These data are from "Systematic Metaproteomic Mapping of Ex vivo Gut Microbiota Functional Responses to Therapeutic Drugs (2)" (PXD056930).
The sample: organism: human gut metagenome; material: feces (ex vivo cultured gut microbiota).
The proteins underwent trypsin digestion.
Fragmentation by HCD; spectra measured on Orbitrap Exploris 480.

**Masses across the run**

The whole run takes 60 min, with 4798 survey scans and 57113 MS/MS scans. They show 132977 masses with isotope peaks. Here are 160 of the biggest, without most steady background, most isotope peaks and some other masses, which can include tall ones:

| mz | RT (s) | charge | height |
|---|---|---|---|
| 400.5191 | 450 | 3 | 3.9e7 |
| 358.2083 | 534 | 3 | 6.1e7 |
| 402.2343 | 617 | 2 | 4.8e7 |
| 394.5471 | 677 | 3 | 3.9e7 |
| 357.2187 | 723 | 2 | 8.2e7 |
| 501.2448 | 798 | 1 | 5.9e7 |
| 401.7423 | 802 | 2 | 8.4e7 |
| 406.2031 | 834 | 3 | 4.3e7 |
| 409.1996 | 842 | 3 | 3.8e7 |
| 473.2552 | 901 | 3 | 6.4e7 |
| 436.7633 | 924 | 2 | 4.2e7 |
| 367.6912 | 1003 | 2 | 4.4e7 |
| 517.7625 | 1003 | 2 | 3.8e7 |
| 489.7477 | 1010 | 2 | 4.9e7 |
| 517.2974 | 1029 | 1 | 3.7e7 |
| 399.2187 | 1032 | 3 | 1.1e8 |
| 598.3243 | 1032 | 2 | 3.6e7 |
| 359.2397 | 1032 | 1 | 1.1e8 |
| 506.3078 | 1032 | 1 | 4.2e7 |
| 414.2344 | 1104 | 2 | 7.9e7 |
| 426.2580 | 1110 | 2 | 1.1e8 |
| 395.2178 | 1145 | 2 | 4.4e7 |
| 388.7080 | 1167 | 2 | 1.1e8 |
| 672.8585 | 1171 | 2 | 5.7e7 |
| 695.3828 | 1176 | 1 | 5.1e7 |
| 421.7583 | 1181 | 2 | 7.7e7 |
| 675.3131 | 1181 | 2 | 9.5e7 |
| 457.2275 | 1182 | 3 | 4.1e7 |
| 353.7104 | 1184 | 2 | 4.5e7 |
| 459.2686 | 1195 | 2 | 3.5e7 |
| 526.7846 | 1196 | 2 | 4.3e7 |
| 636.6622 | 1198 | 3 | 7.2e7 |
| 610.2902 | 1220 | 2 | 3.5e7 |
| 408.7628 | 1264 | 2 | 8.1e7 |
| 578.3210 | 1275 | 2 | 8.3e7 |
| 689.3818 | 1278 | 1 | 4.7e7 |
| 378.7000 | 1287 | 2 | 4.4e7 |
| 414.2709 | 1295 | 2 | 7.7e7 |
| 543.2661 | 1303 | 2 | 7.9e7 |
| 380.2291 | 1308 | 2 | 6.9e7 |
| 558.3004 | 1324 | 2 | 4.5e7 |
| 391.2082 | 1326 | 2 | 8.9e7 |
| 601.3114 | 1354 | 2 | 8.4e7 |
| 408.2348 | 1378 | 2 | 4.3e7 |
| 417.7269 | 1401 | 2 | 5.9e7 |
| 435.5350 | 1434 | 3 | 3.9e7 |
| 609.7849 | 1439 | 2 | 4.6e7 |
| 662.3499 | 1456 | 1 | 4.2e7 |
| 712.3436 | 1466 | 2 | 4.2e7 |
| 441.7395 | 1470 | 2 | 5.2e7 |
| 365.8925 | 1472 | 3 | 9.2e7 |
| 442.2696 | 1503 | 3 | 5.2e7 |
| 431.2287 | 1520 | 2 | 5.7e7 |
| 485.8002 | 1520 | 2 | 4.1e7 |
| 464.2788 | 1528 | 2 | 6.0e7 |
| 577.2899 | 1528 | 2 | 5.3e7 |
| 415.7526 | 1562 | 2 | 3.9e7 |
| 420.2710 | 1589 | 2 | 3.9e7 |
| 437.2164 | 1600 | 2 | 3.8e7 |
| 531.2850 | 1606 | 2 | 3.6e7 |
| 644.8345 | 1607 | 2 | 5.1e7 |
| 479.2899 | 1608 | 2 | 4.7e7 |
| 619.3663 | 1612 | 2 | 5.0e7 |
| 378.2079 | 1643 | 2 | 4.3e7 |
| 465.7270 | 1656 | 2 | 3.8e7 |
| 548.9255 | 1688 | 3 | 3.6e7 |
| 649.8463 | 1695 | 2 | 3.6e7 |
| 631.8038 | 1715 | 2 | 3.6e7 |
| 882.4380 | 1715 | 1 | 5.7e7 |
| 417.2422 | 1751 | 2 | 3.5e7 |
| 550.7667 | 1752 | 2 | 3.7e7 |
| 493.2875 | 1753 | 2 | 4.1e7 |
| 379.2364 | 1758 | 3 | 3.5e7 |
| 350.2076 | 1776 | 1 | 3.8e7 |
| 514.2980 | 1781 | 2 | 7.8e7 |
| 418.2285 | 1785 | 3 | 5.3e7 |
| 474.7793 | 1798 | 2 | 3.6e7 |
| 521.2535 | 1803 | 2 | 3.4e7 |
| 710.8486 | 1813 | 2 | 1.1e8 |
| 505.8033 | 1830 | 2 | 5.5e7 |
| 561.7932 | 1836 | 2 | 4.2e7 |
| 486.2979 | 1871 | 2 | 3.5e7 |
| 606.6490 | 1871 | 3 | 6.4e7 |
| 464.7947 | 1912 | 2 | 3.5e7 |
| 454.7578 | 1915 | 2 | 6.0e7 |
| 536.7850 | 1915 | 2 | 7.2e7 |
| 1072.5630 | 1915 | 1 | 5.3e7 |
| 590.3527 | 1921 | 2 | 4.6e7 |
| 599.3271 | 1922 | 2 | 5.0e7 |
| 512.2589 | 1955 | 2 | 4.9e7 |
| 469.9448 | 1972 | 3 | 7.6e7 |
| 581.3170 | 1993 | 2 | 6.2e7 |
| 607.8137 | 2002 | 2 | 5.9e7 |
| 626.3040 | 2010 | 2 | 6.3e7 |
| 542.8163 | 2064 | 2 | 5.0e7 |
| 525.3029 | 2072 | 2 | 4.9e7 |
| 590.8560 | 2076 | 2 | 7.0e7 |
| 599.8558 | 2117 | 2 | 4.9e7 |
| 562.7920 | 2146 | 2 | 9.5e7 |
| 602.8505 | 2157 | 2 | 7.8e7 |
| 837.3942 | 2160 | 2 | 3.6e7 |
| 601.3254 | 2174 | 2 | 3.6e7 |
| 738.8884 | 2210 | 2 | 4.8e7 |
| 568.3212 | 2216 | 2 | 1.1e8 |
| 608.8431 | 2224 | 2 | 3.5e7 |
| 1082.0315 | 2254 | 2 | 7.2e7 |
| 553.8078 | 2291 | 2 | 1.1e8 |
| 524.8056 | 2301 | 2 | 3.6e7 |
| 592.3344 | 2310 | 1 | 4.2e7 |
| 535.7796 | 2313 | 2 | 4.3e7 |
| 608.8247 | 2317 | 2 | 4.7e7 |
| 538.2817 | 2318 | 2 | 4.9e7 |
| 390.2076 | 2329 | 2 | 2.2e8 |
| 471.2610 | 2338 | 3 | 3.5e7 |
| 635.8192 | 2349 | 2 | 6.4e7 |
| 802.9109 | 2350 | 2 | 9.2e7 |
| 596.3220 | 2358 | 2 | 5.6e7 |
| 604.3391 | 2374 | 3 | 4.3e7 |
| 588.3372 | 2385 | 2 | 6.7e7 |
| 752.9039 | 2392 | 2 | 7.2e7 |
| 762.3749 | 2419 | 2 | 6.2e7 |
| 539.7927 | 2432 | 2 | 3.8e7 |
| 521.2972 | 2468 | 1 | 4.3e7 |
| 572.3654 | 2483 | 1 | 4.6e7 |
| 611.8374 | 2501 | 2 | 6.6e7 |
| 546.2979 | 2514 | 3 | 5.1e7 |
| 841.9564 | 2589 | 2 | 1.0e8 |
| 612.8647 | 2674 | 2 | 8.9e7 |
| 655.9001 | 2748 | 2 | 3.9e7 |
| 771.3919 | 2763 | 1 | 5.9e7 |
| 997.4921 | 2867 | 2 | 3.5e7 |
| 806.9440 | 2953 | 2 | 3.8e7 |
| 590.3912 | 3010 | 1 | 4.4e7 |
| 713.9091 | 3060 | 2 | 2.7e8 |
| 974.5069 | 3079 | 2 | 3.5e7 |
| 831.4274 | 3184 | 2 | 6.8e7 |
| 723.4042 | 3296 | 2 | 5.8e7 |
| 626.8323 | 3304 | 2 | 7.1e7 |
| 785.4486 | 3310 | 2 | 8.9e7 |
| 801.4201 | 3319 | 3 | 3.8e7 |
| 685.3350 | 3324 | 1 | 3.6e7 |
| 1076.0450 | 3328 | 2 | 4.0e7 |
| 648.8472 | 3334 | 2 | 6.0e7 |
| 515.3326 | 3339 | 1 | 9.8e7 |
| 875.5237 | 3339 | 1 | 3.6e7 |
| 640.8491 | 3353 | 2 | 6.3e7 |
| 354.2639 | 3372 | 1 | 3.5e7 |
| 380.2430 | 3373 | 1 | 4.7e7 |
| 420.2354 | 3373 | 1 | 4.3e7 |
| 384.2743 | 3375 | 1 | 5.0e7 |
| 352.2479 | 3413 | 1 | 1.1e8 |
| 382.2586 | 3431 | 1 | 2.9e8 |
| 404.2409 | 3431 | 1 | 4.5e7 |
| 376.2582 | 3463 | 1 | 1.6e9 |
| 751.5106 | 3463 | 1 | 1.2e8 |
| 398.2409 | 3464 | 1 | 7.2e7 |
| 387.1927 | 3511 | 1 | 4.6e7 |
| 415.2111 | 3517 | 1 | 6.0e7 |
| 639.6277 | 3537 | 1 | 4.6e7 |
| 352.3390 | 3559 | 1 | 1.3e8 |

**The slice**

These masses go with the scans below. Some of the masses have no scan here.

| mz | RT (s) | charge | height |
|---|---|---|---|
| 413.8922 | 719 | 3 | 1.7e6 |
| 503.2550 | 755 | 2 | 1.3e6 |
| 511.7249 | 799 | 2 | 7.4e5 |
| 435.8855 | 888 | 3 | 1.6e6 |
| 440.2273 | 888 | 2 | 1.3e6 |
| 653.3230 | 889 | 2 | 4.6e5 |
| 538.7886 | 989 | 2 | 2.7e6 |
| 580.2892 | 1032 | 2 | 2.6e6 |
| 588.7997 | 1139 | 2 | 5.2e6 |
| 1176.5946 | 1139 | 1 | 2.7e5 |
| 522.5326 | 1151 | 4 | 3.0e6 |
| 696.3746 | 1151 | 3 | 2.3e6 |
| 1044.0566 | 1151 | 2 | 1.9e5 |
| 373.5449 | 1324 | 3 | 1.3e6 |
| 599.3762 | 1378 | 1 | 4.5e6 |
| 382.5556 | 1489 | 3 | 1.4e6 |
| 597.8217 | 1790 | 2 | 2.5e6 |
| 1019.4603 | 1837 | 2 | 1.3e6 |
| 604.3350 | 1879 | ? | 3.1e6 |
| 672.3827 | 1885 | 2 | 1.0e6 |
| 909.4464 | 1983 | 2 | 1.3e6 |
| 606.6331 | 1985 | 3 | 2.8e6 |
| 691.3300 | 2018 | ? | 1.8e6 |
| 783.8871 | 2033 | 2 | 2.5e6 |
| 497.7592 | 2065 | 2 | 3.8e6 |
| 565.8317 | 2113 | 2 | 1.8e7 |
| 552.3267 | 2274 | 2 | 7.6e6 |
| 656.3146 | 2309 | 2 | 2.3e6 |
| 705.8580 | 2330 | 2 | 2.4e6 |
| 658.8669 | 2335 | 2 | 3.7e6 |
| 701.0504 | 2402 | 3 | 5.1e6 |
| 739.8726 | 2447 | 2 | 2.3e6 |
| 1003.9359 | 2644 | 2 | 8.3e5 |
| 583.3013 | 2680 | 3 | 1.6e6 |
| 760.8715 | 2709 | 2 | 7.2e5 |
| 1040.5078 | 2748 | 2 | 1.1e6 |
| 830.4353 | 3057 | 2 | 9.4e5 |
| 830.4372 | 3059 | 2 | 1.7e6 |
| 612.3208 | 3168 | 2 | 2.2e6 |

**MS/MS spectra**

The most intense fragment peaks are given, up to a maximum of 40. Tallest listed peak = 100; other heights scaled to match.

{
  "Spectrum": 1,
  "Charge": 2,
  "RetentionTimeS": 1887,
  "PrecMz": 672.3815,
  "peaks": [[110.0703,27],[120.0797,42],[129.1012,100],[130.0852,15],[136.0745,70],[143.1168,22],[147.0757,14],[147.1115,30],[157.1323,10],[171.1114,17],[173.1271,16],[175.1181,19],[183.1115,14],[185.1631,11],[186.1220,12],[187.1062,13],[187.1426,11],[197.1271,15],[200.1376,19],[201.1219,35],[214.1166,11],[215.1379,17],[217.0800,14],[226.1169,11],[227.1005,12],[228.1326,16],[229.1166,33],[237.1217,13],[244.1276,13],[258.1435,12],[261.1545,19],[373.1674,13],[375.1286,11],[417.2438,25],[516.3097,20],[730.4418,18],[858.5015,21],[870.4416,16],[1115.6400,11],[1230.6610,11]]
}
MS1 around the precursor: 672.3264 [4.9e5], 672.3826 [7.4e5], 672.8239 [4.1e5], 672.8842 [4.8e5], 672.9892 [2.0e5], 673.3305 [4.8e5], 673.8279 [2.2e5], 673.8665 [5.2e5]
Proposed sequence: IDSGIQTIVGVNK, probability 99%
Fragment ions:
129.1012 → y1-H2O
130.0852 → y1-NH3
147.1115 → y1
201.1219 → a2
229.1166 → b2
244.1276 → y2-NH3
258.1435 → int SGI
261.1545 → y2
373.1674 → b4
417.2438 → y4
516.3097 → y5
730.4418 → y7
858.5015 → y8
1115.6400 → y11
1230.6610 → y12

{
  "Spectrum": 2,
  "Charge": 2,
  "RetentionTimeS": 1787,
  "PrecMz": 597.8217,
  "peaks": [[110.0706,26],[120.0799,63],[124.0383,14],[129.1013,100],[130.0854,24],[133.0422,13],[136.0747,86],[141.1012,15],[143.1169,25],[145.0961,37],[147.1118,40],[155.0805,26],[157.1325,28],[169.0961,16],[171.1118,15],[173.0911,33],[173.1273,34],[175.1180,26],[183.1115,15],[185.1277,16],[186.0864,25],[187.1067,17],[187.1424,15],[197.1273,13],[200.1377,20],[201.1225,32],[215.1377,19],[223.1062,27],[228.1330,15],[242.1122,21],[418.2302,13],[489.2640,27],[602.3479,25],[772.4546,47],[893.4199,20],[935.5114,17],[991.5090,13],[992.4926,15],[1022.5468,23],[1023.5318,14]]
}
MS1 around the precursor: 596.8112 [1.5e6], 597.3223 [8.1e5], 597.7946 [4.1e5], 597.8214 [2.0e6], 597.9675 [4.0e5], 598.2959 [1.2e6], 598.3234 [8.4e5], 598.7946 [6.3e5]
Proposed sequence: ATSYGLIAAAEK, probability 99%
Fragment ions:
129.1013 → y1-H2O
130.0854 → y1-NH3
136.0747 → Imm-Y
145.0961 → a2
147.1118 → y1
155.0805 → b2-H2O
173.0911 → b2
242.1122 → b3-H2O
418.2302 → y4
489.2640 → y5
602.3479 → y6
772.4546 → y8
935.5114 → y9
1022.5468 → y10

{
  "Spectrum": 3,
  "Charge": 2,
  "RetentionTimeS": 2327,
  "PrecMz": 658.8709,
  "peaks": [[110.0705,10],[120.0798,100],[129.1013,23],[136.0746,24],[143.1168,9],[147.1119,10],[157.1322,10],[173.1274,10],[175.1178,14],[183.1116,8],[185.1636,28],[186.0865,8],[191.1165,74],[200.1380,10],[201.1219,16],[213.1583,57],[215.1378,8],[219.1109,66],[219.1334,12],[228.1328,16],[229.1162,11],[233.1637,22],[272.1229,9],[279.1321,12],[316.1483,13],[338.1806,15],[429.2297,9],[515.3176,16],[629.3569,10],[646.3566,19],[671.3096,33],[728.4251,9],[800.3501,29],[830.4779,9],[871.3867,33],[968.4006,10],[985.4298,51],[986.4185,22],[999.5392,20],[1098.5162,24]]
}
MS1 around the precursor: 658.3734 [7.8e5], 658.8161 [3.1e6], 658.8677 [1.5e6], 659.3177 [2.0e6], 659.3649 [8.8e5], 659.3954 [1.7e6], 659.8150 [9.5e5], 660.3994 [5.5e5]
Proposed sequence: FAVGDVVNPITGK, probability 90%
Fragment ions:
120.0798 → Imm-F
129.1013 → y1-H2O
147.1119 → y1
191.1165 → a2
219.1109 → b2
228.1328 → int AVG
272.1229 → int VGD
515.3176 → y5
629.3569 → y6
728.4251 → y7
999.5392 → y10

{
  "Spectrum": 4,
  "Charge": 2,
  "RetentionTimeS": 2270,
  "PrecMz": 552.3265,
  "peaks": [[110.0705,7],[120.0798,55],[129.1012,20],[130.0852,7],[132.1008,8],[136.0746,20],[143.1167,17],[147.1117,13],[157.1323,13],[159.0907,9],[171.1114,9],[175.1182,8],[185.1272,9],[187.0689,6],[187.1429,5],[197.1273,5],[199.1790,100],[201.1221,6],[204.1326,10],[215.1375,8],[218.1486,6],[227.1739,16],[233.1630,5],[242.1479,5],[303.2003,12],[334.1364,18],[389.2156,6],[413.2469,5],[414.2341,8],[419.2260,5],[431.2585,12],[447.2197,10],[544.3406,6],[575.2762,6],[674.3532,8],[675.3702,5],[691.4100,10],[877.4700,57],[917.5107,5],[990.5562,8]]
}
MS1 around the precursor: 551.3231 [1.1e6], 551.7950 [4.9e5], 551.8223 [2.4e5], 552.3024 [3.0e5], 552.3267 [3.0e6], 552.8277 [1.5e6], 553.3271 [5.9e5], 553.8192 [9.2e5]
Proposed sequence: LIGEFIQVGK, probability 99%
Fragment ions:
120.0798 → Imm-F
129.1012 → y1-H2O
130.0852 → y1-NH3
143.1167 → int IG-CO
147.1117 → y1
171.1114 → int IG
187.0689 → int GE
199.1790 → a2
204.1326 → y2
227.1739 → b2
242.1479 → int IQ
303.2003 → y3
334.1364 → int GEF
389.2156 → int FIQ
413.2469 → y4-H2O
414.2341 → y4-NH3
431.2585 → y4
447.2197 → int IGEF
544.3406 → y5
691.4100 → y6
877.4700 → y8
990.5562 → y9

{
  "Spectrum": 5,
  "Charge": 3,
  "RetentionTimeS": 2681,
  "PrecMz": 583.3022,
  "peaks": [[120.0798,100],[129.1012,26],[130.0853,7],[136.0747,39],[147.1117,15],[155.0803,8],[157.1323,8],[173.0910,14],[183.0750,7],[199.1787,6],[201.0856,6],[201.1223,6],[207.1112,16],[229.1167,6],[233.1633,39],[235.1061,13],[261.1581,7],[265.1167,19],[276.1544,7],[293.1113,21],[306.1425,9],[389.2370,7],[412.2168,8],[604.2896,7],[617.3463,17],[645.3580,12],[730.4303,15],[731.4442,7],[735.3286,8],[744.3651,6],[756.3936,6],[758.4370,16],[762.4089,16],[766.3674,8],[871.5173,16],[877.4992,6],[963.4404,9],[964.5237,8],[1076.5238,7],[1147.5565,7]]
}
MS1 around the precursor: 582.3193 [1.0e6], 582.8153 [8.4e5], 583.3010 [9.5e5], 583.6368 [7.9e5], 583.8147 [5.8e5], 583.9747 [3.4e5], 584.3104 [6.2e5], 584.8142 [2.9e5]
Proposed sequence: FLPDKAIDLMDEAAAK, probability 90%
Fragment ions:
120.0798 → Imm-F
129.1012 → y1-H2O
130.0853 → y1-NH3
147.1117 → y1
201.1223 → y2-NH3
233.1633 → a2
261.1581 → b2
412.2168 → int PDKA
604.2896 → y6
735.3286 → y7
744.3651 → y14^2
963.4404 → y9
1076.5238 → y10
1147.5565 → y11

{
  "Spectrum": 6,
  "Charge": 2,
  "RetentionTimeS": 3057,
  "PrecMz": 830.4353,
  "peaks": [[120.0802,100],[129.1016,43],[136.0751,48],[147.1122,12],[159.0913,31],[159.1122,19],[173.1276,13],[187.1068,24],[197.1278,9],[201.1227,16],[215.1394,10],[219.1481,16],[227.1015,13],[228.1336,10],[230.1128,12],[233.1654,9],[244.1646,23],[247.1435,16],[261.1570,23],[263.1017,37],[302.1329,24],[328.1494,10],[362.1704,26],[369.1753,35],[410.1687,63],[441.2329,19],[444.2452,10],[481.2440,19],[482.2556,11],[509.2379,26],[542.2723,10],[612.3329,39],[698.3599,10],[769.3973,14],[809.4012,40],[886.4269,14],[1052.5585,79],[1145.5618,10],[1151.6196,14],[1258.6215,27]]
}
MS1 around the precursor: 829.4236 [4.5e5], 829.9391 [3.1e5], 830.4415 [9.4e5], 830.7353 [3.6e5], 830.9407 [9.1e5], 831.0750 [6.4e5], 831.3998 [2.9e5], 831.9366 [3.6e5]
Proposed sequence: FDFVVPTELPGVDPK, probability 99%
Fragment ions:
120.0802 → Imm-F
129.1016 → y1-H2O
147.1122 → y1
197.1278 → int VP
219.1481 → int FV-CO
244.1646 → y2
247.1435 → int FV
263.1017 → b2
328.1494 → int PTE
362.1704 → int DFV
369.1753 → int PGVD
410.1687 → b3
441.2329 → y4-NH3
481.2440 → a4
509.2379 → b4
612.3329 → y6
1052.5585 → y10
1151.6196 → y11

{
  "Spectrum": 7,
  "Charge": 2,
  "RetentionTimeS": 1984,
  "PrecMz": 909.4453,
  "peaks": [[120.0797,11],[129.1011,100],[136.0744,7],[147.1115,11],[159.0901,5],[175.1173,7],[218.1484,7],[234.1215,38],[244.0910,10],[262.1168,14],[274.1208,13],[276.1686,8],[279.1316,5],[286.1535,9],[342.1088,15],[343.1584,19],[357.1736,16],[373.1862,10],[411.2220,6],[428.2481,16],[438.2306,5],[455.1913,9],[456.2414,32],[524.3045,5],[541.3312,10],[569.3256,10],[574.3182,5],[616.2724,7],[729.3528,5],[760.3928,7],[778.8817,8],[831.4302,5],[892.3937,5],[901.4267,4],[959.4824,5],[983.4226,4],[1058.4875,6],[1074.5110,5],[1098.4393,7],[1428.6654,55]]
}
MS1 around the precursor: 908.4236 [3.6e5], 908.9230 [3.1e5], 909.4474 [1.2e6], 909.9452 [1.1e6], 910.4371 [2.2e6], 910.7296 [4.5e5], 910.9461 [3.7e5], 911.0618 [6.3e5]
Proposed sequence: NFKPEQDQAWQDLAK, probability 99%
Fragment ions:
120.0797 → Imm-F
129.1011 → y1-H2O
147.1115 → y1
159.0901 → Imm-W
218.1484 → y2
234.1215 → a2
262.1168 → b2
357.1736 → int QDL
373.1862 → b3-NH3
428.2481 → y4-H2O
574.3182 → y5
760.3928 → y6
778.8817 → y13^2
831.4302 → y7
959.4824 → y8
1058.4875 → b9
1074.5110 → y9
1428.6654 → y12

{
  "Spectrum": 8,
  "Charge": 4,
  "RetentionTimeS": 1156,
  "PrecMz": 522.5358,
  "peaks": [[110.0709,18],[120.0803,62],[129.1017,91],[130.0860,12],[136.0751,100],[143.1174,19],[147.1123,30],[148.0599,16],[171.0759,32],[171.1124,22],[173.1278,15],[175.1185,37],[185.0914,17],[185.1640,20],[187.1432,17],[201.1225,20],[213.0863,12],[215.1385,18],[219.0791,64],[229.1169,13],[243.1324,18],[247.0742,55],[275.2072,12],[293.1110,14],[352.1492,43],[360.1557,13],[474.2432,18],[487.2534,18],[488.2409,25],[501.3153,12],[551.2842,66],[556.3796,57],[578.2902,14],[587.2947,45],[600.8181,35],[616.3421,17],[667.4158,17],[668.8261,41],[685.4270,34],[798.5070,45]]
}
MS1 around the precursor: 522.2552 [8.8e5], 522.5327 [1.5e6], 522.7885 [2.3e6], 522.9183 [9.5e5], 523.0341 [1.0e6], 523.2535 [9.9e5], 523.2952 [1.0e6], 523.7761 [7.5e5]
Proposed sequence: VTKENTTIVGGAGDKDAIAAR, probability 90%
Fragment ions:
173.1278 → a2
175.1185 → y1
201.1225 → b2
501.3153 → y5
551.2842 → y12^2
600.8181 → y13^2
616.3421 → y6

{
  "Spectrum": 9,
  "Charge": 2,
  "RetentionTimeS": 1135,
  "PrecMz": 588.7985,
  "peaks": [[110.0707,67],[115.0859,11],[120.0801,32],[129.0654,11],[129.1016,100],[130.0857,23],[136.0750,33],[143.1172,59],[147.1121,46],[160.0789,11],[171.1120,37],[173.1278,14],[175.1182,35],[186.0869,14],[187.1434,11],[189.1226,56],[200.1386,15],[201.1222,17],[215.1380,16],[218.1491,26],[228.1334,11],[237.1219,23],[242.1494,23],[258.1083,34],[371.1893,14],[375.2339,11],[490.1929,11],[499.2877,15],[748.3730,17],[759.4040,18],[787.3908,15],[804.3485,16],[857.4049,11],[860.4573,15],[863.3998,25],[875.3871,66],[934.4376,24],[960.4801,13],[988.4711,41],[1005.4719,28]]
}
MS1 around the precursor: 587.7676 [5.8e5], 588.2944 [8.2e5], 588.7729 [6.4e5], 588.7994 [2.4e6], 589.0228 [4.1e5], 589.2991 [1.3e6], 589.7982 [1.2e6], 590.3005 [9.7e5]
Proposed sequence: GIAADNC[Carbamidomethyl]VTVR with an M+1 precursor, probability 90%
Fragment ions:
143.1172 → a2
171.1120 → b2
175.1182 → y1
242.1494 → b3
258.1083 → int AAD
371.1893 → int IAAD
375.2339 → y3
748.3730 → y6
863.3998 → y7
934.4376 → y8
1005.4719 → y9

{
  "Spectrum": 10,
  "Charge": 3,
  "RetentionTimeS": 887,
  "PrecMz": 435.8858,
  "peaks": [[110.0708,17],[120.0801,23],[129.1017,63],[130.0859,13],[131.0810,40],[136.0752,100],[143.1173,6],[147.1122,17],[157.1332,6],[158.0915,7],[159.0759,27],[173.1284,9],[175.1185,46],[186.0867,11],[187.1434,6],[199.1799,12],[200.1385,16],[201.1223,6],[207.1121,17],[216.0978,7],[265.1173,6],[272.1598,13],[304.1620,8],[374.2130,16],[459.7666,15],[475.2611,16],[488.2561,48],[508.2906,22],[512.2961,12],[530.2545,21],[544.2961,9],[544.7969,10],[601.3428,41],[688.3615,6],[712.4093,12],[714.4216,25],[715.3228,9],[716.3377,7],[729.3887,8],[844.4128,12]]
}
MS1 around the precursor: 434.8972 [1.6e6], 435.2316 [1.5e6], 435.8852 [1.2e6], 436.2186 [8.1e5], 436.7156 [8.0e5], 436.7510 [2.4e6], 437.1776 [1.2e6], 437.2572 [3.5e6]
Proposed sequence: YANIDKAPEER, probability 99%
Fragment ions:
136.0752 → Imm-Y
158.0915 → y1-NH3
175.1185 → y1
207.1121 → a2
304.1620 → y2
530.2545 → y4
729.3887 → y6
844.4128 → y7

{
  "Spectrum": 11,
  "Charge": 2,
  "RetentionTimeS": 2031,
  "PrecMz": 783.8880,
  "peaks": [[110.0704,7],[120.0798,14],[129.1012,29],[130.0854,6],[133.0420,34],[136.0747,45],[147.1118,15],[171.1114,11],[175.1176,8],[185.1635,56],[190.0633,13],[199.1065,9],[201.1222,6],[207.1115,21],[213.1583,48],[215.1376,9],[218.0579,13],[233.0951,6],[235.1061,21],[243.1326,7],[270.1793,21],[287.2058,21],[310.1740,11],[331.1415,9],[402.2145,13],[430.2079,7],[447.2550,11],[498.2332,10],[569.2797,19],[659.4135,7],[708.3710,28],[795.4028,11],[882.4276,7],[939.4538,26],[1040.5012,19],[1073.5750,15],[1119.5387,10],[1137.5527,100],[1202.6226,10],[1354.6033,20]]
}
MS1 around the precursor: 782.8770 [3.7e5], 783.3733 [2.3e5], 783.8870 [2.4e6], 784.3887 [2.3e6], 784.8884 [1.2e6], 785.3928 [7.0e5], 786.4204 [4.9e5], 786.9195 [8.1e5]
Proposed sequence: VLGC[Carbamidomethyl]PTGSSPLGMYK, probability 99%
Fragment ions:
129.1012 → y1-H2O
130.0854 → y1-NH3
133.0420 → Imm-C(cam)
136.0747 → Imm-Y
147.1118 → y1
171.1114 → int LG
185.1635 → a2
190.0633 → int GC[Carbamidomethyl]-CO
199.1065 → int PT
213.1583 → b2
218.0579 → int GC[Carbamidomethyl]
270.1793 → b3
310.1740 → y2
331.1415 → int LGC[Carbamidomethyl]
402.2145 → a4
430.2079 → b4
498.2332 → y4
569.2797 → y11^2
708.3710 → y6
795.4028 → y7
882.4276 → y8
939.4538 → y9
1040.5012 → y10
1119.5387 → y11-H2O
1137.5527 → y11
1354.6033 → y13

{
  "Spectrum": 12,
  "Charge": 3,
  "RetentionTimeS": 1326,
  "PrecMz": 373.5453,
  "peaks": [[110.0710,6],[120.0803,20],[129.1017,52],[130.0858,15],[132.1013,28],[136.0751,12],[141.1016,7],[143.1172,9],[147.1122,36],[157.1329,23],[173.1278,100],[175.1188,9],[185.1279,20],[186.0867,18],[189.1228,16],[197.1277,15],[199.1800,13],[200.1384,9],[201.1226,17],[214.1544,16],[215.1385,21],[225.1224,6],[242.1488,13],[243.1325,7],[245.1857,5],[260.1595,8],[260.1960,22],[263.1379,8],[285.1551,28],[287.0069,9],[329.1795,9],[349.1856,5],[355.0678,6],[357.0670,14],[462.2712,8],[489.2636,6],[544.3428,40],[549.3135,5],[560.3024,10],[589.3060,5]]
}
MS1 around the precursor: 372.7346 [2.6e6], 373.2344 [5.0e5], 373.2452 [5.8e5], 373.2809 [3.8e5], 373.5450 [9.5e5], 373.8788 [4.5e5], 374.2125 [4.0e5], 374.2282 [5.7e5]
Proposed sequence: not identified

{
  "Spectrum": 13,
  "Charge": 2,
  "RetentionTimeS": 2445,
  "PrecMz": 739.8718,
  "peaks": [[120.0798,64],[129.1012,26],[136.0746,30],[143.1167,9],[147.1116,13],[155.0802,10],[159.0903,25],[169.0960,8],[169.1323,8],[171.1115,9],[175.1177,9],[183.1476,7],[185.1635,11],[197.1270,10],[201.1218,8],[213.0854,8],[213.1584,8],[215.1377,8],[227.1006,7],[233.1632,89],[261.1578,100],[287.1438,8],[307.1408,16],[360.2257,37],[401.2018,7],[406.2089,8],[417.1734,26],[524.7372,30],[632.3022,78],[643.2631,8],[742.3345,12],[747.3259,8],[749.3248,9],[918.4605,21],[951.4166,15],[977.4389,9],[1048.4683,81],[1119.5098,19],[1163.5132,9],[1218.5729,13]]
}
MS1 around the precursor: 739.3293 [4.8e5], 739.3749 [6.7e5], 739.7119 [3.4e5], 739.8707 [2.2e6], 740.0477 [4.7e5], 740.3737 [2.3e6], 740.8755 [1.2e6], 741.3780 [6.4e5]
Proposed sequence: FIVAPGFDPEVC[Carbamidomethyl]K, probability 99%
Fragment ions:
120.0798 → Imm-F
129.1012 → y1-H2O
143.1167 → int VA-CO
147.1116 → y1
155.0802 → int PG
169.0960 → int AP
171.1115 → int VA
185.1635 → int IV-CO
213.0854 → int DP
213.1584 → int IV
227.1006 → int PE
233.1632 → a2
261.1578 → b2
307.1408 → y2
360.2257 → b3
406.2089 → y3
417.1734 → int PGFD
524.7372 → y9^2
632.3022 → y5
643.2631 → int PGFDPE
747.3259 → y6
951.4166 → y8
1048.4683 → y9
1119.5098 → y10
1218.5729 → y11

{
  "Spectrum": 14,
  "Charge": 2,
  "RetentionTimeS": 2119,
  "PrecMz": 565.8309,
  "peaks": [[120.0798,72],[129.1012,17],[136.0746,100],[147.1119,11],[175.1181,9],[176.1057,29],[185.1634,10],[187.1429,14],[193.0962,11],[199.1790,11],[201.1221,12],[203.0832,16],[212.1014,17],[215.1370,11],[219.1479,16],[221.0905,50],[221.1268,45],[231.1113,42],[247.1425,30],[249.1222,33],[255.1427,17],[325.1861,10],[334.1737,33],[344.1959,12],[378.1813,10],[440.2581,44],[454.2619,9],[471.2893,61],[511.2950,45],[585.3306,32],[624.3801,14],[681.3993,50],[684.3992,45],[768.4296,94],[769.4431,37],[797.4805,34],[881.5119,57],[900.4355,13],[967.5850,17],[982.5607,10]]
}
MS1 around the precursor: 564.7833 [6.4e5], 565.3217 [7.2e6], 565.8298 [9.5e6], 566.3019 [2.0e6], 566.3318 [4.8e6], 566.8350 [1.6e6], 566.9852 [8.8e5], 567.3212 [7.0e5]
Proposed sequence: no peptide assigned

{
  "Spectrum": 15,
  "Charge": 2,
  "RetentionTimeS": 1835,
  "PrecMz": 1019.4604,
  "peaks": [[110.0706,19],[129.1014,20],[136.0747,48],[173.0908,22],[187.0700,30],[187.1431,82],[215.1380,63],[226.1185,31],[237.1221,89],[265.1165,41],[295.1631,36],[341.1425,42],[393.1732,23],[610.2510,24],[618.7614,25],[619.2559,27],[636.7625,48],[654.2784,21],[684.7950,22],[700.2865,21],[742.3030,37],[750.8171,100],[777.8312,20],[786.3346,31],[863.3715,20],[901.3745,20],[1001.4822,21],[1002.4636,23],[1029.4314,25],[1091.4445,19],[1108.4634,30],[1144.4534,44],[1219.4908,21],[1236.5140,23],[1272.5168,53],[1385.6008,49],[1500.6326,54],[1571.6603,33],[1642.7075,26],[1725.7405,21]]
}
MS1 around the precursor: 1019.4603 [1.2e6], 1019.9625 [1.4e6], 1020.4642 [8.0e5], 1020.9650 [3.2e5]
Proposed sequence: TYQNQEHQDQLDAATIY, probability 99%
Fragment ions:
110.0706 → Imm-H
136.0747 → Imm-Y
173.0908 → int AT
187.0700 → int DA
187.1431 → int TI-CO
215.1380 → int TI
237.1221 → a2
265.1165 → b2
295.1631 → y2
393.1732 → b3
636.7625 → b10^2
684.7950 → b11-NH3^2
742.3030 → b12-NH3^2
750.8171 → b12^2
786.3346 → b13^2
863.3715 → b15-H2O^2
901.3745 → b7
1029.4314 → b8
1144.4534 → b9
1272.5168 → b10
1385.6008 → b11
1500.6326 → b12
1571.6603 → b13
1642.7075 → b14
1725.7405 → b15-H2O

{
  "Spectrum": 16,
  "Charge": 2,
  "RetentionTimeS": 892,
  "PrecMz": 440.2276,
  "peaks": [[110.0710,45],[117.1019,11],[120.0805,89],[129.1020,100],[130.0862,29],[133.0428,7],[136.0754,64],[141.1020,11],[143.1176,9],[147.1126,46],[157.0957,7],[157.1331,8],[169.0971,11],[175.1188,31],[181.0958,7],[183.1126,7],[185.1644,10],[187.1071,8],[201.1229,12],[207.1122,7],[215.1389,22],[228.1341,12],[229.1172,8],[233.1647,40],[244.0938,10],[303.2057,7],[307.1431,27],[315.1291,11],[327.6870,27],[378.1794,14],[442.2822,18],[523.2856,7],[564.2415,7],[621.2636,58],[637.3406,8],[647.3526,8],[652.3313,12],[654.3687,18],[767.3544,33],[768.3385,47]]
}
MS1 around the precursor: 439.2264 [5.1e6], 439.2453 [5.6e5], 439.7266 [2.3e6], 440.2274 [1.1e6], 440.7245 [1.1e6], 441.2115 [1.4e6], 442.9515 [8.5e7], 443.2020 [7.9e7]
Proposed sequence: not identified

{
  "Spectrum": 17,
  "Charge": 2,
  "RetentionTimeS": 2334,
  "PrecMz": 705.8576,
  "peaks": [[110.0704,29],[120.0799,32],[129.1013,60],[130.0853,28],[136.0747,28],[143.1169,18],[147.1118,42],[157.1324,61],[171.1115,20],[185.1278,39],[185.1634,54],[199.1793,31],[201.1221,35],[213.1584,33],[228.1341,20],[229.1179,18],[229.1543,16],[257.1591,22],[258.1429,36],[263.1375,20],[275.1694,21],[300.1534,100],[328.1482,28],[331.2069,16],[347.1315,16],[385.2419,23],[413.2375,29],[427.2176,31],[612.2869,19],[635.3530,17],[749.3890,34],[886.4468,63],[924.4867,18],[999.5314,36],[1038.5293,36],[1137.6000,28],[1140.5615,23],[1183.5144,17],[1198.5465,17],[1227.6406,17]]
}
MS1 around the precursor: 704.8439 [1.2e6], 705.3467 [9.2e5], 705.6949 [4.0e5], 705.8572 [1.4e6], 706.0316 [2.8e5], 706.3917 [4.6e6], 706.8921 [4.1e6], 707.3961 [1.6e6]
Proposed sequence: ALDLFAEMMIEK, probability 15%; or VILNTWYGGEMK, probability 5%; or VIINTWYGGEMK, probability 5%
Fragment ions (first sequence):
120.0799 → Imm-F
129.1013 → y1-H2O
130.0853 → y1-NH3
147.1118 → y1
157.1324 → a2
185.1278 → b2
258.1429 → y2-H2O
300.1534 → b3
385.2419 → a4
413.2375 → b4

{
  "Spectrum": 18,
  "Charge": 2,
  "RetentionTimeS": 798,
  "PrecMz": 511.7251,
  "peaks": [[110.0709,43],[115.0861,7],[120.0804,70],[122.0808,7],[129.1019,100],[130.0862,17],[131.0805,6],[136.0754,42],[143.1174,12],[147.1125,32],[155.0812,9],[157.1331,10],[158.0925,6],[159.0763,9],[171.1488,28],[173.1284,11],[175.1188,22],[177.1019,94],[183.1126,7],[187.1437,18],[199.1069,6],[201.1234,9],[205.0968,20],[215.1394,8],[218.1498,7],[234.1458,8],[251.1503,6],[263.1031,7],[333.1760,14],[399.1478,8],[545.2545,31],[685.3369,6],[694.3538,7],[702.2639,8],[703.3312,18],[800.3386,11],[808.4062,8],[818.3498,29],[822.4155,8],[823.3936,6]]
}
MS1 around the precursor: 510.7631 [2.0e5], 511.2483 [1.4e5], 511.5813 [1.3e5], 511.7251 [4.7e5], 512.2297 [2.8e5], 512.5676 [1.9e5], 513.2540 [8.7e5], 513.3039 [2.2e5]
Proposed sequence: GFDGTPDGEK, probability 99%
Fragment ions:
120.0804 → Imm-F
129.1019 → y1-H2O
130.0862 → y1-NH3
131.0805 → int GT-CO
147.1125 → y1
159.0763 → int GT
177.1019 → a2
199.1069 → int TP
205.0968 → b2
263.1031 → int FD
333.1760 → y3
399.1478 → int PDGE
545.2545 → y5
800.3386 → y8-H2O
818.3498 → y8

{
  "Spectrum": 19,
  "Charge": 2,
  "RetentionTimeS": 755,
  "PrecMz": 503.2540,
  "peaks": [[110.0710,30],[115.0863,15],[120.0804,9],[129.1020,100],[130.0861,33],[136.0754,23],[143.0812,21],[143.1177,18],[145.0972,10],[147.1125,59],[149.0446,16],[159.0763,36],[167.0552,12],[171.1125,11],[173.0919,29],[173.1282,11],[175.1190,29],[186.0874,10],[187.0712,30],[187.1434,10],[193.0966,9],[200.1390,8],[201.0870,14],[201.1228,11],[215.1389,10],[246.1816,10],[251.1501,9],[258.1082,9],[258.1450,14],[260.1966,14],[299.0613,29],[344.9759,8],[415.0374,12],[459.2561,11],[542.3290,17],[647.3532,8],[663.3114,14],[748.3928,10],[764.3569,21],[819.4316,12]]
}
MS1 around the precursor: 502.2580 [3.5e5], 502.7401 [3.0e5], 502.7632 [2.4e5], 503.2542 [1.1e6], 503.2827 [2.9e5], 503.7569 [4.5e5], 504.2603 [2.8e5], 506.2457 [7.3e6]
Proposed sequence: AAVDKDC[Carbamidomethyl]VK, probability 50%; or AAVTADAC[Carbamidomethyl]VK, probability 30%; or DAATMINAAK, probability 15%
Fragment ions (first sequence):
115.0863 → a2
129.1020 → y1-H2O
130.0861 → y1-NH3
143.0812 → b2
147.1125 → y1
246.1816 → y2
764.3569 → y6

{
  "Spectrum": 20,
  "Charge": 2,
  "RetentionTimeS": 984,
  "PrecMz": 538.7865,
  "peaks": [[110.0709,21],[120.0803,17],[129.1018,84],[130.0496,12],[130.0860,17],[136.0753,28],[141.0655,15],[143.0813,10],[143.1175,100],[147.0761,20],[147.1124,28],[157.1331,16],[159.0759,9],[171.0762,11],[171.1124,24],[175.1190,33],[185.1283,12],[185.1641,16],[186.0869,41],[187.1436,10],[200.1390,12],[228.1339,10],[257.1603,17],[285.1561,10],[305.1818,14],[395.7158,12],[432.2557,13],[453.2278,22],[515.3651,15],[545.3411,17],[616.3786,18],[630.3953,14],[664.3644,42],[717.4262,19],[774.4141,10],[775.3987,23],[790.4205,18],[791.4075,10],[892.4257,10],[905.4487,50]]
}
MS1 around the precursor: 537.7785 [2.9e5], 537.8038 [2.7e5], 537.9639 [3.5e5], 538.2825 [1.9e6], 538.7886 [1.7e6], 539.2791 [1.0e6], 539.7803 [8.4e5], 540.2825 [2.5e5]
Proposed sequence: GGAVQPYVSAK, probability 90%
Fragment ions:
129.1018 → y1-H2O
130.0860 → y1-NH3
136.0753 → Imm-Y
147.1124 → y1
186.0869 → b3
200.1390 → y2-H2O
228.1339 → int GAV
257.1603 → a4
285.1561 → b4
305.1818 → y3
664.3644 → y6
774.4141 → y7-H2O
775.3987 → y7-NH3
Further peaks fit a co-eluting peptide: GIDC[Carbamidomethyl]DKIVR/2 at m/z 538.28, with b2 171.1124, y1 175.1190, y4 515.3651, y5 630.3953, y6 790.4205, y7 905.4487

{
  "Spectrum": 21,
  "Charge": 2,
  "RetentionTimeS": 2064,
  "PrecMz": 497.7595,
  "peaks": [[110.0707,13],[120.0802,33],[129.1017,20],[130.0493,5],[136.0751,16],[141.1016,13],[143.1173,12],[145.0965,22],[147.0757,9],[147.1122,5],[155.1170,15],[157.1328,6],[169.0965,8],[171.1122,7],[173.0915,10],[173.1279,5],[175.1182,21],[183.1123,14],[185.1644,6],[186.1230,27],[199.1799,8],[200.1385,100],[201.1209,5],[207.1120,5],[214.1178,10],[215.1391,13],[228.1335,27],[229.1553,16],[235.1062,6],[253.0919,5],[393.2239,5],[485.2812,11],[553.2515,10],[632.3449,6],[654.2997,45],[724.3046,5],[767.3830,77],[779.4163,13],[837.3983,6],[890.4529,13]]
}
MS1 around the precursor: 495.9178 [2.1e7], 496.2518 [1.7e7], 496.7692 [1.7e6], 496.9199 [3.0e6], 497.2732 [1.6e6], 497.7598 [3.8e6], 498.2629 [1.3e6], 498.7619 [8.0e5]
Proposed sequence: NIITC[Carbamidomethyl]FAR, probability 99%
Fragment ions:
120.0802 → Imm-F
175.1182 → y1
200.1385 → a2
215.1391 → int IT
228.1335 → b2
393.2239 → y3
553.2515 → y4
654.2997 → y5
767.3830 → y6

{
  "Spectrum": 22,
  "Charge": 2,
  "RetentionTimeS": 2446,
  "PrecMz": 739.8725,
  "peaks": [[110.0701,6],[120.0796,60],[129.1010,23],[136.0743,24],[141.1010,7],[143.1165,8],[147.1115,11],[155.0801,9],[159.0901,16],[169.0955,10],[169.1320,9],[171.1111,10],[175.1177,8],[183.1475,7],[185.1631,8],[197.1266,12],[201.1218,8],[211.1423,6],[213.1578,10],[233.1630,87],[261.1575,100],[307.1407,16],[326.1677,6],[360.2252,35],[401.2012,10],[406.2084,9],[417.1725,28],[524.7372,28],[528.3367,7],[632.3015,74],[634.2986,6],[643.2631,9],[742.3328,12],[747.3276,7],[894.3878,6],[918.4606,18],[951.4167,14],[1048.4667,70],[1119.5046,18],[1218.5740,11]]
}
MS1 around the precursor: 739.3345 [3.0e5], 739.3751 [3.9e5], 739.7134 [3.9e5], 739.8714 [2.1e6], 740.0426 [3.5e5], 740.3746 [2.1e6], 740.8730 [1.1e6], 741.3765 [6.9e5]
The same precursor as scan 13 and at about the same time. The peaks in common include that scan's y3, y5, y6, y8, y9, y9^2, y10 and y11.
Proposed sequence: FIVAPGFDPEVC[Carbamidomethyl]K, probability 99%
Fragment ions:
120.0796 → Imm-F
129.1010 → y1-H2O
141.1010 → int AP-CO
143.1165 → int VA-CO
147.1115 → y1
155.0801 → int PG
169.0955 → int AP
171.1111 → int VA
185.1631 → int IV-CO
213.1578 → int IV
233.1630 → a2
261.1575 → b2
307.1407 → y2
326.1677 → int PEV
360.2252 → b3
406.2084 → y3
417.1725 → int PGFD
524.7372 → y9^2
632.3015 → y5
643.2631 → int PGFDPE
747.3276 → y6
894.3878 → y7
951.4167 → y8
1048.4667 → y9
1119.5046 → y10
1218.5740 → y11

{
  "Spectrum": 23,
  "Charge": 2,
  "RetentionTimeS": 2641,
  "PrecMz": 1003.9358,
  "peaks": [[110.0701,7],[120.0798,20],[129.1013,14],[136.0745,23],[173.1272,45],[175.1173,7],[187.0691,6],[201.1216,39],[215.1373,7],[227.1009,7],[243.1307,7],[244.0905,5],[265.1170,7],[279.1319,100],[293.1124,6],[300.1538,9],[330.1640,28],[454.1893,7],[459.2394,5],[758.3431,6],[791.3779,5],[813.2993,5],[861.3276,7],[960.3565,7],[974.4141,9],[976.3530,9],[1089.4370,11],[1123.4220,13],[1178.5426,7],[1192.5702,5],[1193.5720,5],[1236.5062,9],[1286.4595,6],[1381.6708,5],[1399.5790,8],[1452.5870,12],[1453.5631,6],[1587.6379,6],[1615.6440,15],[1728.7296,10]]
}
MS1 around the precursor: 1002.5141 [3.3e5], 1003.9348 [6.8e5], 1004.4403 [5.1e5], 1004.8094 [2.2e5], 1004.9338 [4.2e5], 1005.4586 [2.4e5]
Proposed sequence: SLEYFDSETNEHYIPY, probability 75%
Fragment ions:
110.0701 → Imm-H
120.0798 → Imm-F
136.0745 → Imm-Y
173.1272 → a2
201.1216 → b2
215.1373 → int LE-CO
243.1307 → int LE
244.0905 → int NE
265.1170 → int EY-CO
279.1319 → y2
293.1124 → int EY
330.1640 → b3
1452.5870 → b12
1615.6440 → b13
1728.7296 → b14

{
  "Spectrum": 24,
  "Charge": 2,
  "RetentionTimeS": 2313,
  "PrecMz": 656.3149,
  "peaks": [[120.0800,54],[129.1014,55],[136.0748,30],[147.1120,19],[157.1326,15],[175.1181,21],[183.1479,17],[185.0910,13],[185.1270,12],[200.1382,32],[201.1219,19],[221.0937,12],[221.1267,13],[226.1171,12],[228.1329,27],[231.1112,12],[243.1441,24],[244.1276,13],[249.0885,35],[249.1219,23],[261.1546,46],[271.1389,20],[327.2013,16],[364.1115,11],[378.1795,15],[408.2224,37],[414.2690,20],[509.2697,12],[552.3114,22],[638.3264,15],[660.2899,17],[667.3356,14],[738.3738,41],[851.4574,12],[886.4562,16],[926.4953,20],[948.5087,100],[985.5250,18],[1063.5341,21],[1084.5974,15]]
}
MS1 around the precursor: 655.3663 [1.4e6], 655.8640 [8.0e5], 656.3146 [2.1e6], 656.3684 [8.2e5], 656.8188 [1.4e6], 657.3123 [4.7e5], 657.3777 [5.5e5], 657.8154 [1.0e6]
Proposed sequence: M[Oxidation]TDPIADYLTR, probability 99%
Fragment ions:
136.0748 → Imm-Y
175.1181 → y1
185.0910 → b2-CH4SO
221.0937 → a2
249.0885 → b2
364.1115 → b3
552.3114 → y4
667.3356 → y5
738.3738 → y6
851.4574 → y7
948.5087 → y8
1063.5341 → y9

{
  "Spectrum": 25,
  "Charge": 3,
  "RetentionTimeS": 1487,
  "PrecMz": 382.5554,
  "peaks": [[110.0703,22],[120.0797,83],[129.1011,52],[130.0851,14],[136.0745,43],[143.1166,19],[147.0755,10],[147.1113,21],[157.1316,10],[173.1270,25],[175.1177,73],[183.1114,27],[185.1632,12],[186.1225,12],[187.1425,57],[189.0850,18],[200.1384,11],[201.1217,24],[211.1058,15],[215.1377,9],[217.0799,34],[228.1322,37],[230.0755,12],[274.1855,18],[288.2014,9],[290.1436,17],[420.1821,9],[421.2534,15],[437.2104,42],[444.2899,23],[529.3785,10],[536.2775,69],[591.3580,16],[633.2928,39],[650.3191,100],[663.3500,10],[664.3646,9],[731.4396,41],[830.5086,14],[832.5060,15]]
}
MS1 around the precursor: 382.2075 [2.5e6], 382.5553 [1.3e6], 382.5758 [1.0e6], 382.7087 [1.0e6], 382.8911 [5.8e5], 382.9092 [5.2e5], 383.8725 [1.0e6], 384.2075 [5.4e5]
Proposed sequence: VSEVSDILRK, probability 90%
Fragment ions:
129.1011 → y1-H2O
130.0851 → y1-NH3
147.1113 → y1
200.1384 → y3-NH3^2
529.3785 → y4
731.4396 → y6
830.5086 → y7

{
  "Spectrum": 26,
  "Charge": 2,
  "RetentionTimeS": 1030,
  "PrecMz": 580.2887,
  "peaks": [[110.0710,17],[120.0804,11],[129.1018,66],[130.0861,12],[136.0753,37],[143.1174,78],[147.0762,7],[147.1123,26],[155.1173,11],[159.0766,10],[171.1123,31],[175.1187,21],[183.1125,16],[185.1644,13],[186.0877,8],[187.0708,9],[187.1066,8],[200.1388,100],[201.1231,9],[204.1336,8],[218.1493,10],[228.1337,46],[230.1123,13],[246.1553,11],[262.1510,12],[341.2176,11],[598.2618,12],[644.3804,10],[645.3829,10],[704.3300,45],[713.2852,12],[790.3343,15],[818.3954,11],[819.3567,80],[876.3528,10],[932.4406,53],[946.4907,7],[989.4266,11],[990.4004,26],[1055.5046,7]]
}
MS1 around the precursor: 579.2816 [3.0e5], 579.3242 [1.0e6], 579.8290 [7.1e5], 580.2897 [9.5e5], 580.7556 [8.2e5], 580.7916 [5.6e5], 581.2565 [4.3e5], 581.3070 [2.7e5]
Proposed sequence: NLIDGGSQEAR, probability 99%
Fragment ions:
175.1187 → y1
200.1388 → a2
228.1337 → b2
246.1553 → y2
341.2176 → b3
704.3300 → y7
819.3567 → y8
932.4406 → y9

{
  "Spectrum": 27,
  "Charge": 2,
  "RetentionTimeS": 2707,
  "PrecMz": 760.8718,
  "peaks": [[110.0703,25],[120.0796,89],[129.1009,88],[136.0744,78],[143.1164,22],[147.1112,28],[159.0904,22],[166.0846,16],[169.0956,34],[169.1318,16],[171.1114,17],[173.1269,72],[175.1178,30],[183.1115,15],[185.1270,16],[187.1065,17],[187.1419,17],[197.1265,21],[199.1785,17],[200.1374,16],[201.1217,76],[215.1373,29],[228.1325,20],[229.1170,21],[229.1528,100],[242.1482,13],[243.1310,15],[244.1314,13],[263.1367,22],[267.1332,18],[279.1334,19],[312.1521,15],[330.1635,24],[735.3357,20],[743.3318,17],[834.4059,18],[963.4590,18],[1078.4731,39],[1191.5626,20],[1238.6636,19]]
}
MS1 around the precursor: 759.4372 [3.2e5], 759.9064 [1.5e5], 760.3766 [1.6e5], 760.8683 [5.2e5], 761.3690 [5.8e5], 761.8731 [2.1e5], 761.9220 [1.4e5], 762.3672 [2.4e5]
Proposed sequence: SLELDEVMNLSDR, probability 99%
Fragment ions:
173.1269 → a2
175.1178 → y1
183.1115 → b2-H2O
201.1217 → b2
312.1521 → b3-H2O
330.1635 → b3
735.3357 → y6
834.4059 → y7
963.4590 → y8
1078.4731 → y9
1191.5626 → y10

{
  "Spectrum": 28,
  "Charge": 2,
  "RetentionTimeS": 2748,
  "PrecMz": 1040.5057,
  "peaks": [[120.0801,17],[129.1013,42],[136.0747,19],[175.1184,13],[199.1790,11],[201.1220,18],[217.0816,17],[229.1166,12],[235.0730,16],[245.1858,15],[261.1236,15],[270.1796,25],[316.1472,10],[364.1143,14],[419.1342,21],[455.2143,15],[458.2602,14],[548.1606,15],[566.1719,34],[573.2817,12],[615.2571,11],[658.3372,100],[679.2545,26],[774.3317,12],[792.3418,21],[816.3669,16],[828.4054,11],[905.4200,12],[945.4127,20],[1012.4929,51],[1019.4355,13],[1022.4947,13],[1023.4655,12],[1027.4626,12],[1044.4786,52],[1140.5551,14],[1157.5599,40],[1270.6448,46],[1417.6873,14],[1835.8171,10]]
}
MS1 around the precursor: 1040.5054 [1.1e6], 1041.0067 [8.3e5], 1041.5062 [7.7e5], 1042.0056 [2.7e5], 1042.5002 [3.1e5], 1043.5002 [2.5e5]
Proposed sequence: SEKIDNEEVLIM[Oxidation]SESDIL, probability 99%
Fragment ions:
217.0816 → b2
245.1858 → y2
316.1472 → int SDI
364.1143 → int M[Oxidation]SE
458.2602 → b4
573.2817 → b5
792.3418 → y7-H2O
816.3669 → b7
905.4200 → y8-H2O
945.4127 → b8
1027.4626 → b9-NH3
1044.4786 → b9
1140.5551 → b10-NH3
1157.5599 → b10
1270.6448 → b11
1417.6873 → b12
1835.8171 → b16

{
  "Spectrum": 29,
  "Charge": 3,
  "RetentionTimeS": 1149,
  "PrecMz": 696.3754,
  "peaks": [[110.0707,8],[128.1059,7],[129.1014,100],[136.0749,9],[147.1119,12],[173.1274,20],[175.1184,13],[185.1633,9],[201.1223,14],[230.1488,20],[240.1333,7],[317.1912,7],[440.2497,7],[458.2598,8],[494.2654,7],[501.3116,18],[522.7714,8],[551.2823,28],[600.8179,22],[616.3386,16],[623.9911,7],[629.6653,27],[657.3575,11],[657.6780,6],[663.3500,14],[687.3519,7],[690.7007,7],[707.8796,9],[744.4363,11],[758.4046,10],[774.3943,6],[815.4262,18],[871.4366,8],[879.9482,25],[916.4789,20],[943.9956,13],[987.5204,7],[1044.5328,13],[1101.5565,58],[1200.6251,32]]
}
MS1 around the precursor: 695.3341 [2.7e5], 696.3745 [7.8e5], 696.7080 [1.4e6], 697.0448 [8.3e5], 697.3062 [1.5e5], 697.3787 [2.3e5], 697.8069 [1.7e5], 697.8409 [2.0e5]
Same neutral mass as scan 8, in a different charge state and at about the same time. Shared peaks include scan 8's b2, y1, y5, y6, y12^2 and y13^2.
Proposed sequence: VTKENTTIVGGAGDKDAIAAR, probability 99%
Fragment ions:
173.1274 → a2
175.1184 → y1
201.1223 → b2
230.1488 → int TK
317.1912 → y3
440.2497 → b4-H2O
458.2598 → b4
494.2654 → y10^2
501.3116 → y5
522.7714 → y11^2
551.2823 → y12^2
600.8179 → y13^2
616.3386 → y6
629.6653 → y19^3
657.3575 → y14^2
663.3500 → y20^3
690.7007 → parent-NH3^3
707.8796 → y15^2
744.4363 → y7
758.4046 → y16^2
774.3943 → b7
815.4262 → y17^2
871.4366 → y18-NH3^2
879.9482 → y18^2
916.4789 → y9
943.9956 → y19^2
987.5204 → y10
1044.5328 → y11
1101.5565 → y12
1200.6251 → y13

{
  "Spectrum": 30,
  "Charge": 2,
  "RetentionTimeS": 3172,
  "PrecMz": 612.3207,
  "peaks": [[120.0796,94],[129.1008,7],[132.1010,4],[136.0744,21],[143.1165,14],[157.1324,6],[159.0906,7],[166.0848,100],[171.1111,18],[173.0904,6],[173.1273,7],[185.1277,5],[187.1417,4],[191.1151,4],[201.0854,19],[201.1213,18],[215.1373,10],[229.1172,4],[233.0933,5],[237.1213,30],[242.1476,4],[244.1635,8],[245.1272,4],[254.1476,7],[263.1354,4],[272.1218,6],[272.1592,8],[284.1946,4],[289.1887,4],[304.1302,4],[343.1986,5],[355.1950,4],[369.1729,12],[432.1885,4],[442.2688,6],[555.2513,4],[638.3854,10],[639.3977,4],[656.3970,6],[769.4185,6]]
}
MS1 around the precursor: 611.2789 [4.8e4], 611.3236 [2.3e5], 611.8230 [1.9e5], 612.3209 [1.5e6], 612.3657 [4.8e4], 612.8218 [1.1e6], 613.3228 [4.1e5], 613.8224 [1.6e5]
Proposed sequence: VALTGLTMAEAF, probability 99%
Fragment ions:
120.0796 → Imm-F
143.1165 → a2
157.1324 → int AL-CO
166.0848 → y1
171.1111 → b2
173.0904 → int AE-CO
185.1277 → int AL
187.1417 → int LT-CO
201.0854 → int AE
215.1373 → int LT
233.0933 → int TM
237.1213 → y2
254.1476 → int LTG-H2O
272.1218 → int AEA
272.1592 → int LTG
284.1946 → b3
304.1302 → int TMA
638.3854 → b7-H2O
656.3970 → b7
769.4185 → b8-H2O

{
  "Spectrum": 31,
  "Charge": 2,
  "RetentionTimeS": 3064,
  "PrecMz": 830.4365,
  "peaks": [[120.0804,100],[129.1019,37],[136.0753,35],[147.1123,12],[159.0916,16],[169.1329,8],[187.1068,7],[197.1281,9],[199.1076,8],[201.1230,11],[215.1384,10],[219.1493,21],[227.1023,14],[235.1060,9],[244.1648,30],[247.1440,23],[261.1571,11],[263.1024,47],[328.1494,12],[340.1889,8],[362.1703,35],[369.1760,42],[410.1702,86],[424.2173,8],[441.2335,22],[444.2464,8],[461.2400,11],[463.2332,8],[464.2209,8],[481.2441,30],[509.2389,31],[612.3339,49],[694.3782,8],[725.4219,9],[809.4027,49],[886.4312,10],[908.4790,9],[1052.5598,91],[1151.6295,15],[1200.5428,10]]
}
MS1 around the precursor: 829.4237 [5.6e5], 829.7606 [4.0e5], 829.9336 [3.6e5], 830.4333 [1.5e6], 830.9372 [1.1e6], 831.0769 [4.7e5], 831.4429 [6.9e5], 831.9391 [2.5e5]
Same precursor as scan 6 and at about the same time. The peaks in common include scan 6's b2, b3, b4, y1, y2, y6, y10 and y11.
Proposed sequence: FDFVVPTELPGVDPK, probability 99%
Fragment ions:
120.0804 → Imm-F
129.1019 → y1-H2O
147.1123 → y1
169.1329 → int VP-CO
197.1281 → int VP
199.1076 → int PT
219.1493 → int FV-CO
235.1060 → a2
244.1648 → y2
247.1440 → int FV
263.1024 → b2
328.1494 → int PTE
340.1889 → int ELP
362.1703 → int DFV
369.1760 → int PGVD
410.1702 → b3
441.2335 → y4-NH3
461.2400 → int DFVV
481.2441 → a4
509.2389 → b4
612.3339 → y6
725.4219 → y7
1052.5598 → y10
1151.6295 → y11

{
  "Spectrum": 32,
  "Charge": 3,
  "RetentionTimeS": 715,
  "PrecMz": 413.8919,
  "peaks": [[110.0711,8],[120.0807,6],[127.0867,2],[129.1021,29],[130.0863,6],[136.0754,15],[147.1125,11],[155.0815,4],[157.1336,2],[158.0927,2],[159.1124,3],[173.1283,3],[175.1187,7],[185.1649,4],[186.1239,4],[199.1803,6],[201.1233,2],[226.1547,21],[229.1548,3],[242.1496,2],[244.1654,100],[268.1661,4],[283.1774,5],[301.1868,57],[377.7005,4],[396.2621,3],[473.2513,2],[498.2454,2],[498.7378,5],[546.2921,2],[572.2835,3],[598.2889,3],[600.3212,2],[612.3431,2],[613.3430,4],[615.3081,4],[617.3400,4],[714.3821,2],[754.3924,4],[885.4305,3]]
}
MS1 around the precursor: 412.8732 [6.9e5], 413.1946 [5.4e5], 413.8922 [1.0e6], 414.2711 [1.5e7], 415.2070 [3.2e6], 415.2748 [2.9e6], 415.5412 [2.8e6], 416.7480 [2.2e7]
Proposed sequence: LLQMHANERK, probability 99%
Fragment ions:
110.0711 → Imm-H
129.1021 → y1-H2O
130.0863 → y1-NH3
147.1125 → y1
199.1803 → a2
377.7005 → y6^2
498.2454 → y8-H2O^2
498.7378 → y8-NH3^2
546.2921 → y4
617.3400 → y5
754.3924 → y6
885.4305 → y7

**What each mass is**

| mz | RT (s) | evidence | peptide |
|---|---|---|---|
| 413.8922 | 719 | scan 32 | LLQMHANERK |
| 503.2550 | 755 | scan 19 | AAVDKDC[Carbamidomethyl]VK (only a guess) |
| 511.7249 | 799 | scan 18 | GFDGTPDGEK |
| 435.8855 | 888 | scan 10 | YANIDKAPEER |
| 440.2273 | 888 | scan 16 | no label |
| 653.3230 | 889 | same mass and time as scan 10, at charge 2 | YANIDKAPEER |
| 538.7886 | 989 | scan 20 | GGAVQPYVSAK |
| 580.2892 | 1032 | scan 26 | NLIDGGSQEAR |
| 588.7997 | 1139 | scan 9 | GIAADNC[Carbamidomethyl]VTVR with an M+1 precursor |
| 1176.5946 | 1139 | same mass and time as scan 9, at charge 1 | GIAADNC[Carbamidomethyl]VTVR with an M+1 precursor |
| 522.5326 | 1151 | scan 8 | VTKENTTIVGGAGDKDAIAAR |
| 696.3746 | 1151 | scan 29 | VTKENTTIVGGAGDKDAIAAR |
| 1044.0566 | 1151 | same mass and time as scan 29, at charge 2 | VTKENTTIVGGAGDKDAIAAR |
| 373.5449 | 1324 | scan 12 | no label |
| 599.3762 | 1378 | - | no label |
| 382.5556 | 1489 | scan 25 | VSEVSDILRK |
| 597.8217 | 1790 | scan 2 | ATSYGLIAAAEK |
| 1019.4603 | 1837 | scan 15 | TYQNQEHQDQLDAATIY |
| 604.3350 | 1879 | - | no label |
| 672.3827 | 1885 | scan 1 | IDSGIQTIVGVNK |
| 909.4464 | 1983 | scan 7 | NFKPEQDQAWQDLAK |
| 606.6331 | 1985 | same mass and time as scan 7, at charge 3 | NFKPEQDQAWQDLAK |
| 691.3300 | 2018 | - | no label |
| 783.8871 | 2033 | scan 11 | VLGC[Carbamidomethyl]PTGSSPLGMYK |
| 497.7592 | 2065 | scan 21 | NIITC[Carbamidomethyl]FAR |
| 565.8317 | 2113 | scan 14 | no label |
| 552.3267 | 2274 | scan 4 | LIGEFIQVGK |
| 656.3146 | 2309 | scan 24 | M[Oxidation]TDPIADYLTR |
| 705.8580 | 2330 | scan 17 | ALDLFAEMMIEK (only a guess) |
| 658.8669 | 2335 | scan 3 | FAVGDVVNPITGK |
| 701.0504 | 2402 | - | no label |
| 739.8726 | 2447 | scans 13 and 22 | FIVAPGFDPEVC[Carbamidomethyl]K |
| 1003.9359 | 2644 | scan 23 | SLEYFDSETNEHYIPY (uncertain) |
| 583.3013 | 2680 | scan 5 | FLPDKAIDLMDEAAAK |
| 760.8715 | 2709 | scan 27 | SLELDEVMNLSDR |
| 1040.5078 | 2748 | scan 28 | SEKIDNEEVLIM[Oxidation]SESDIL |
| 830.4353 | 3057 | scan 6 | FDFVVPTELPGVDPK |
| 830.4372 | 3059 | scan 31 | FDFVVPTELPGVDPK |
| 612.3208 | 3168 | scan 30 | VALTGLTMAEAF |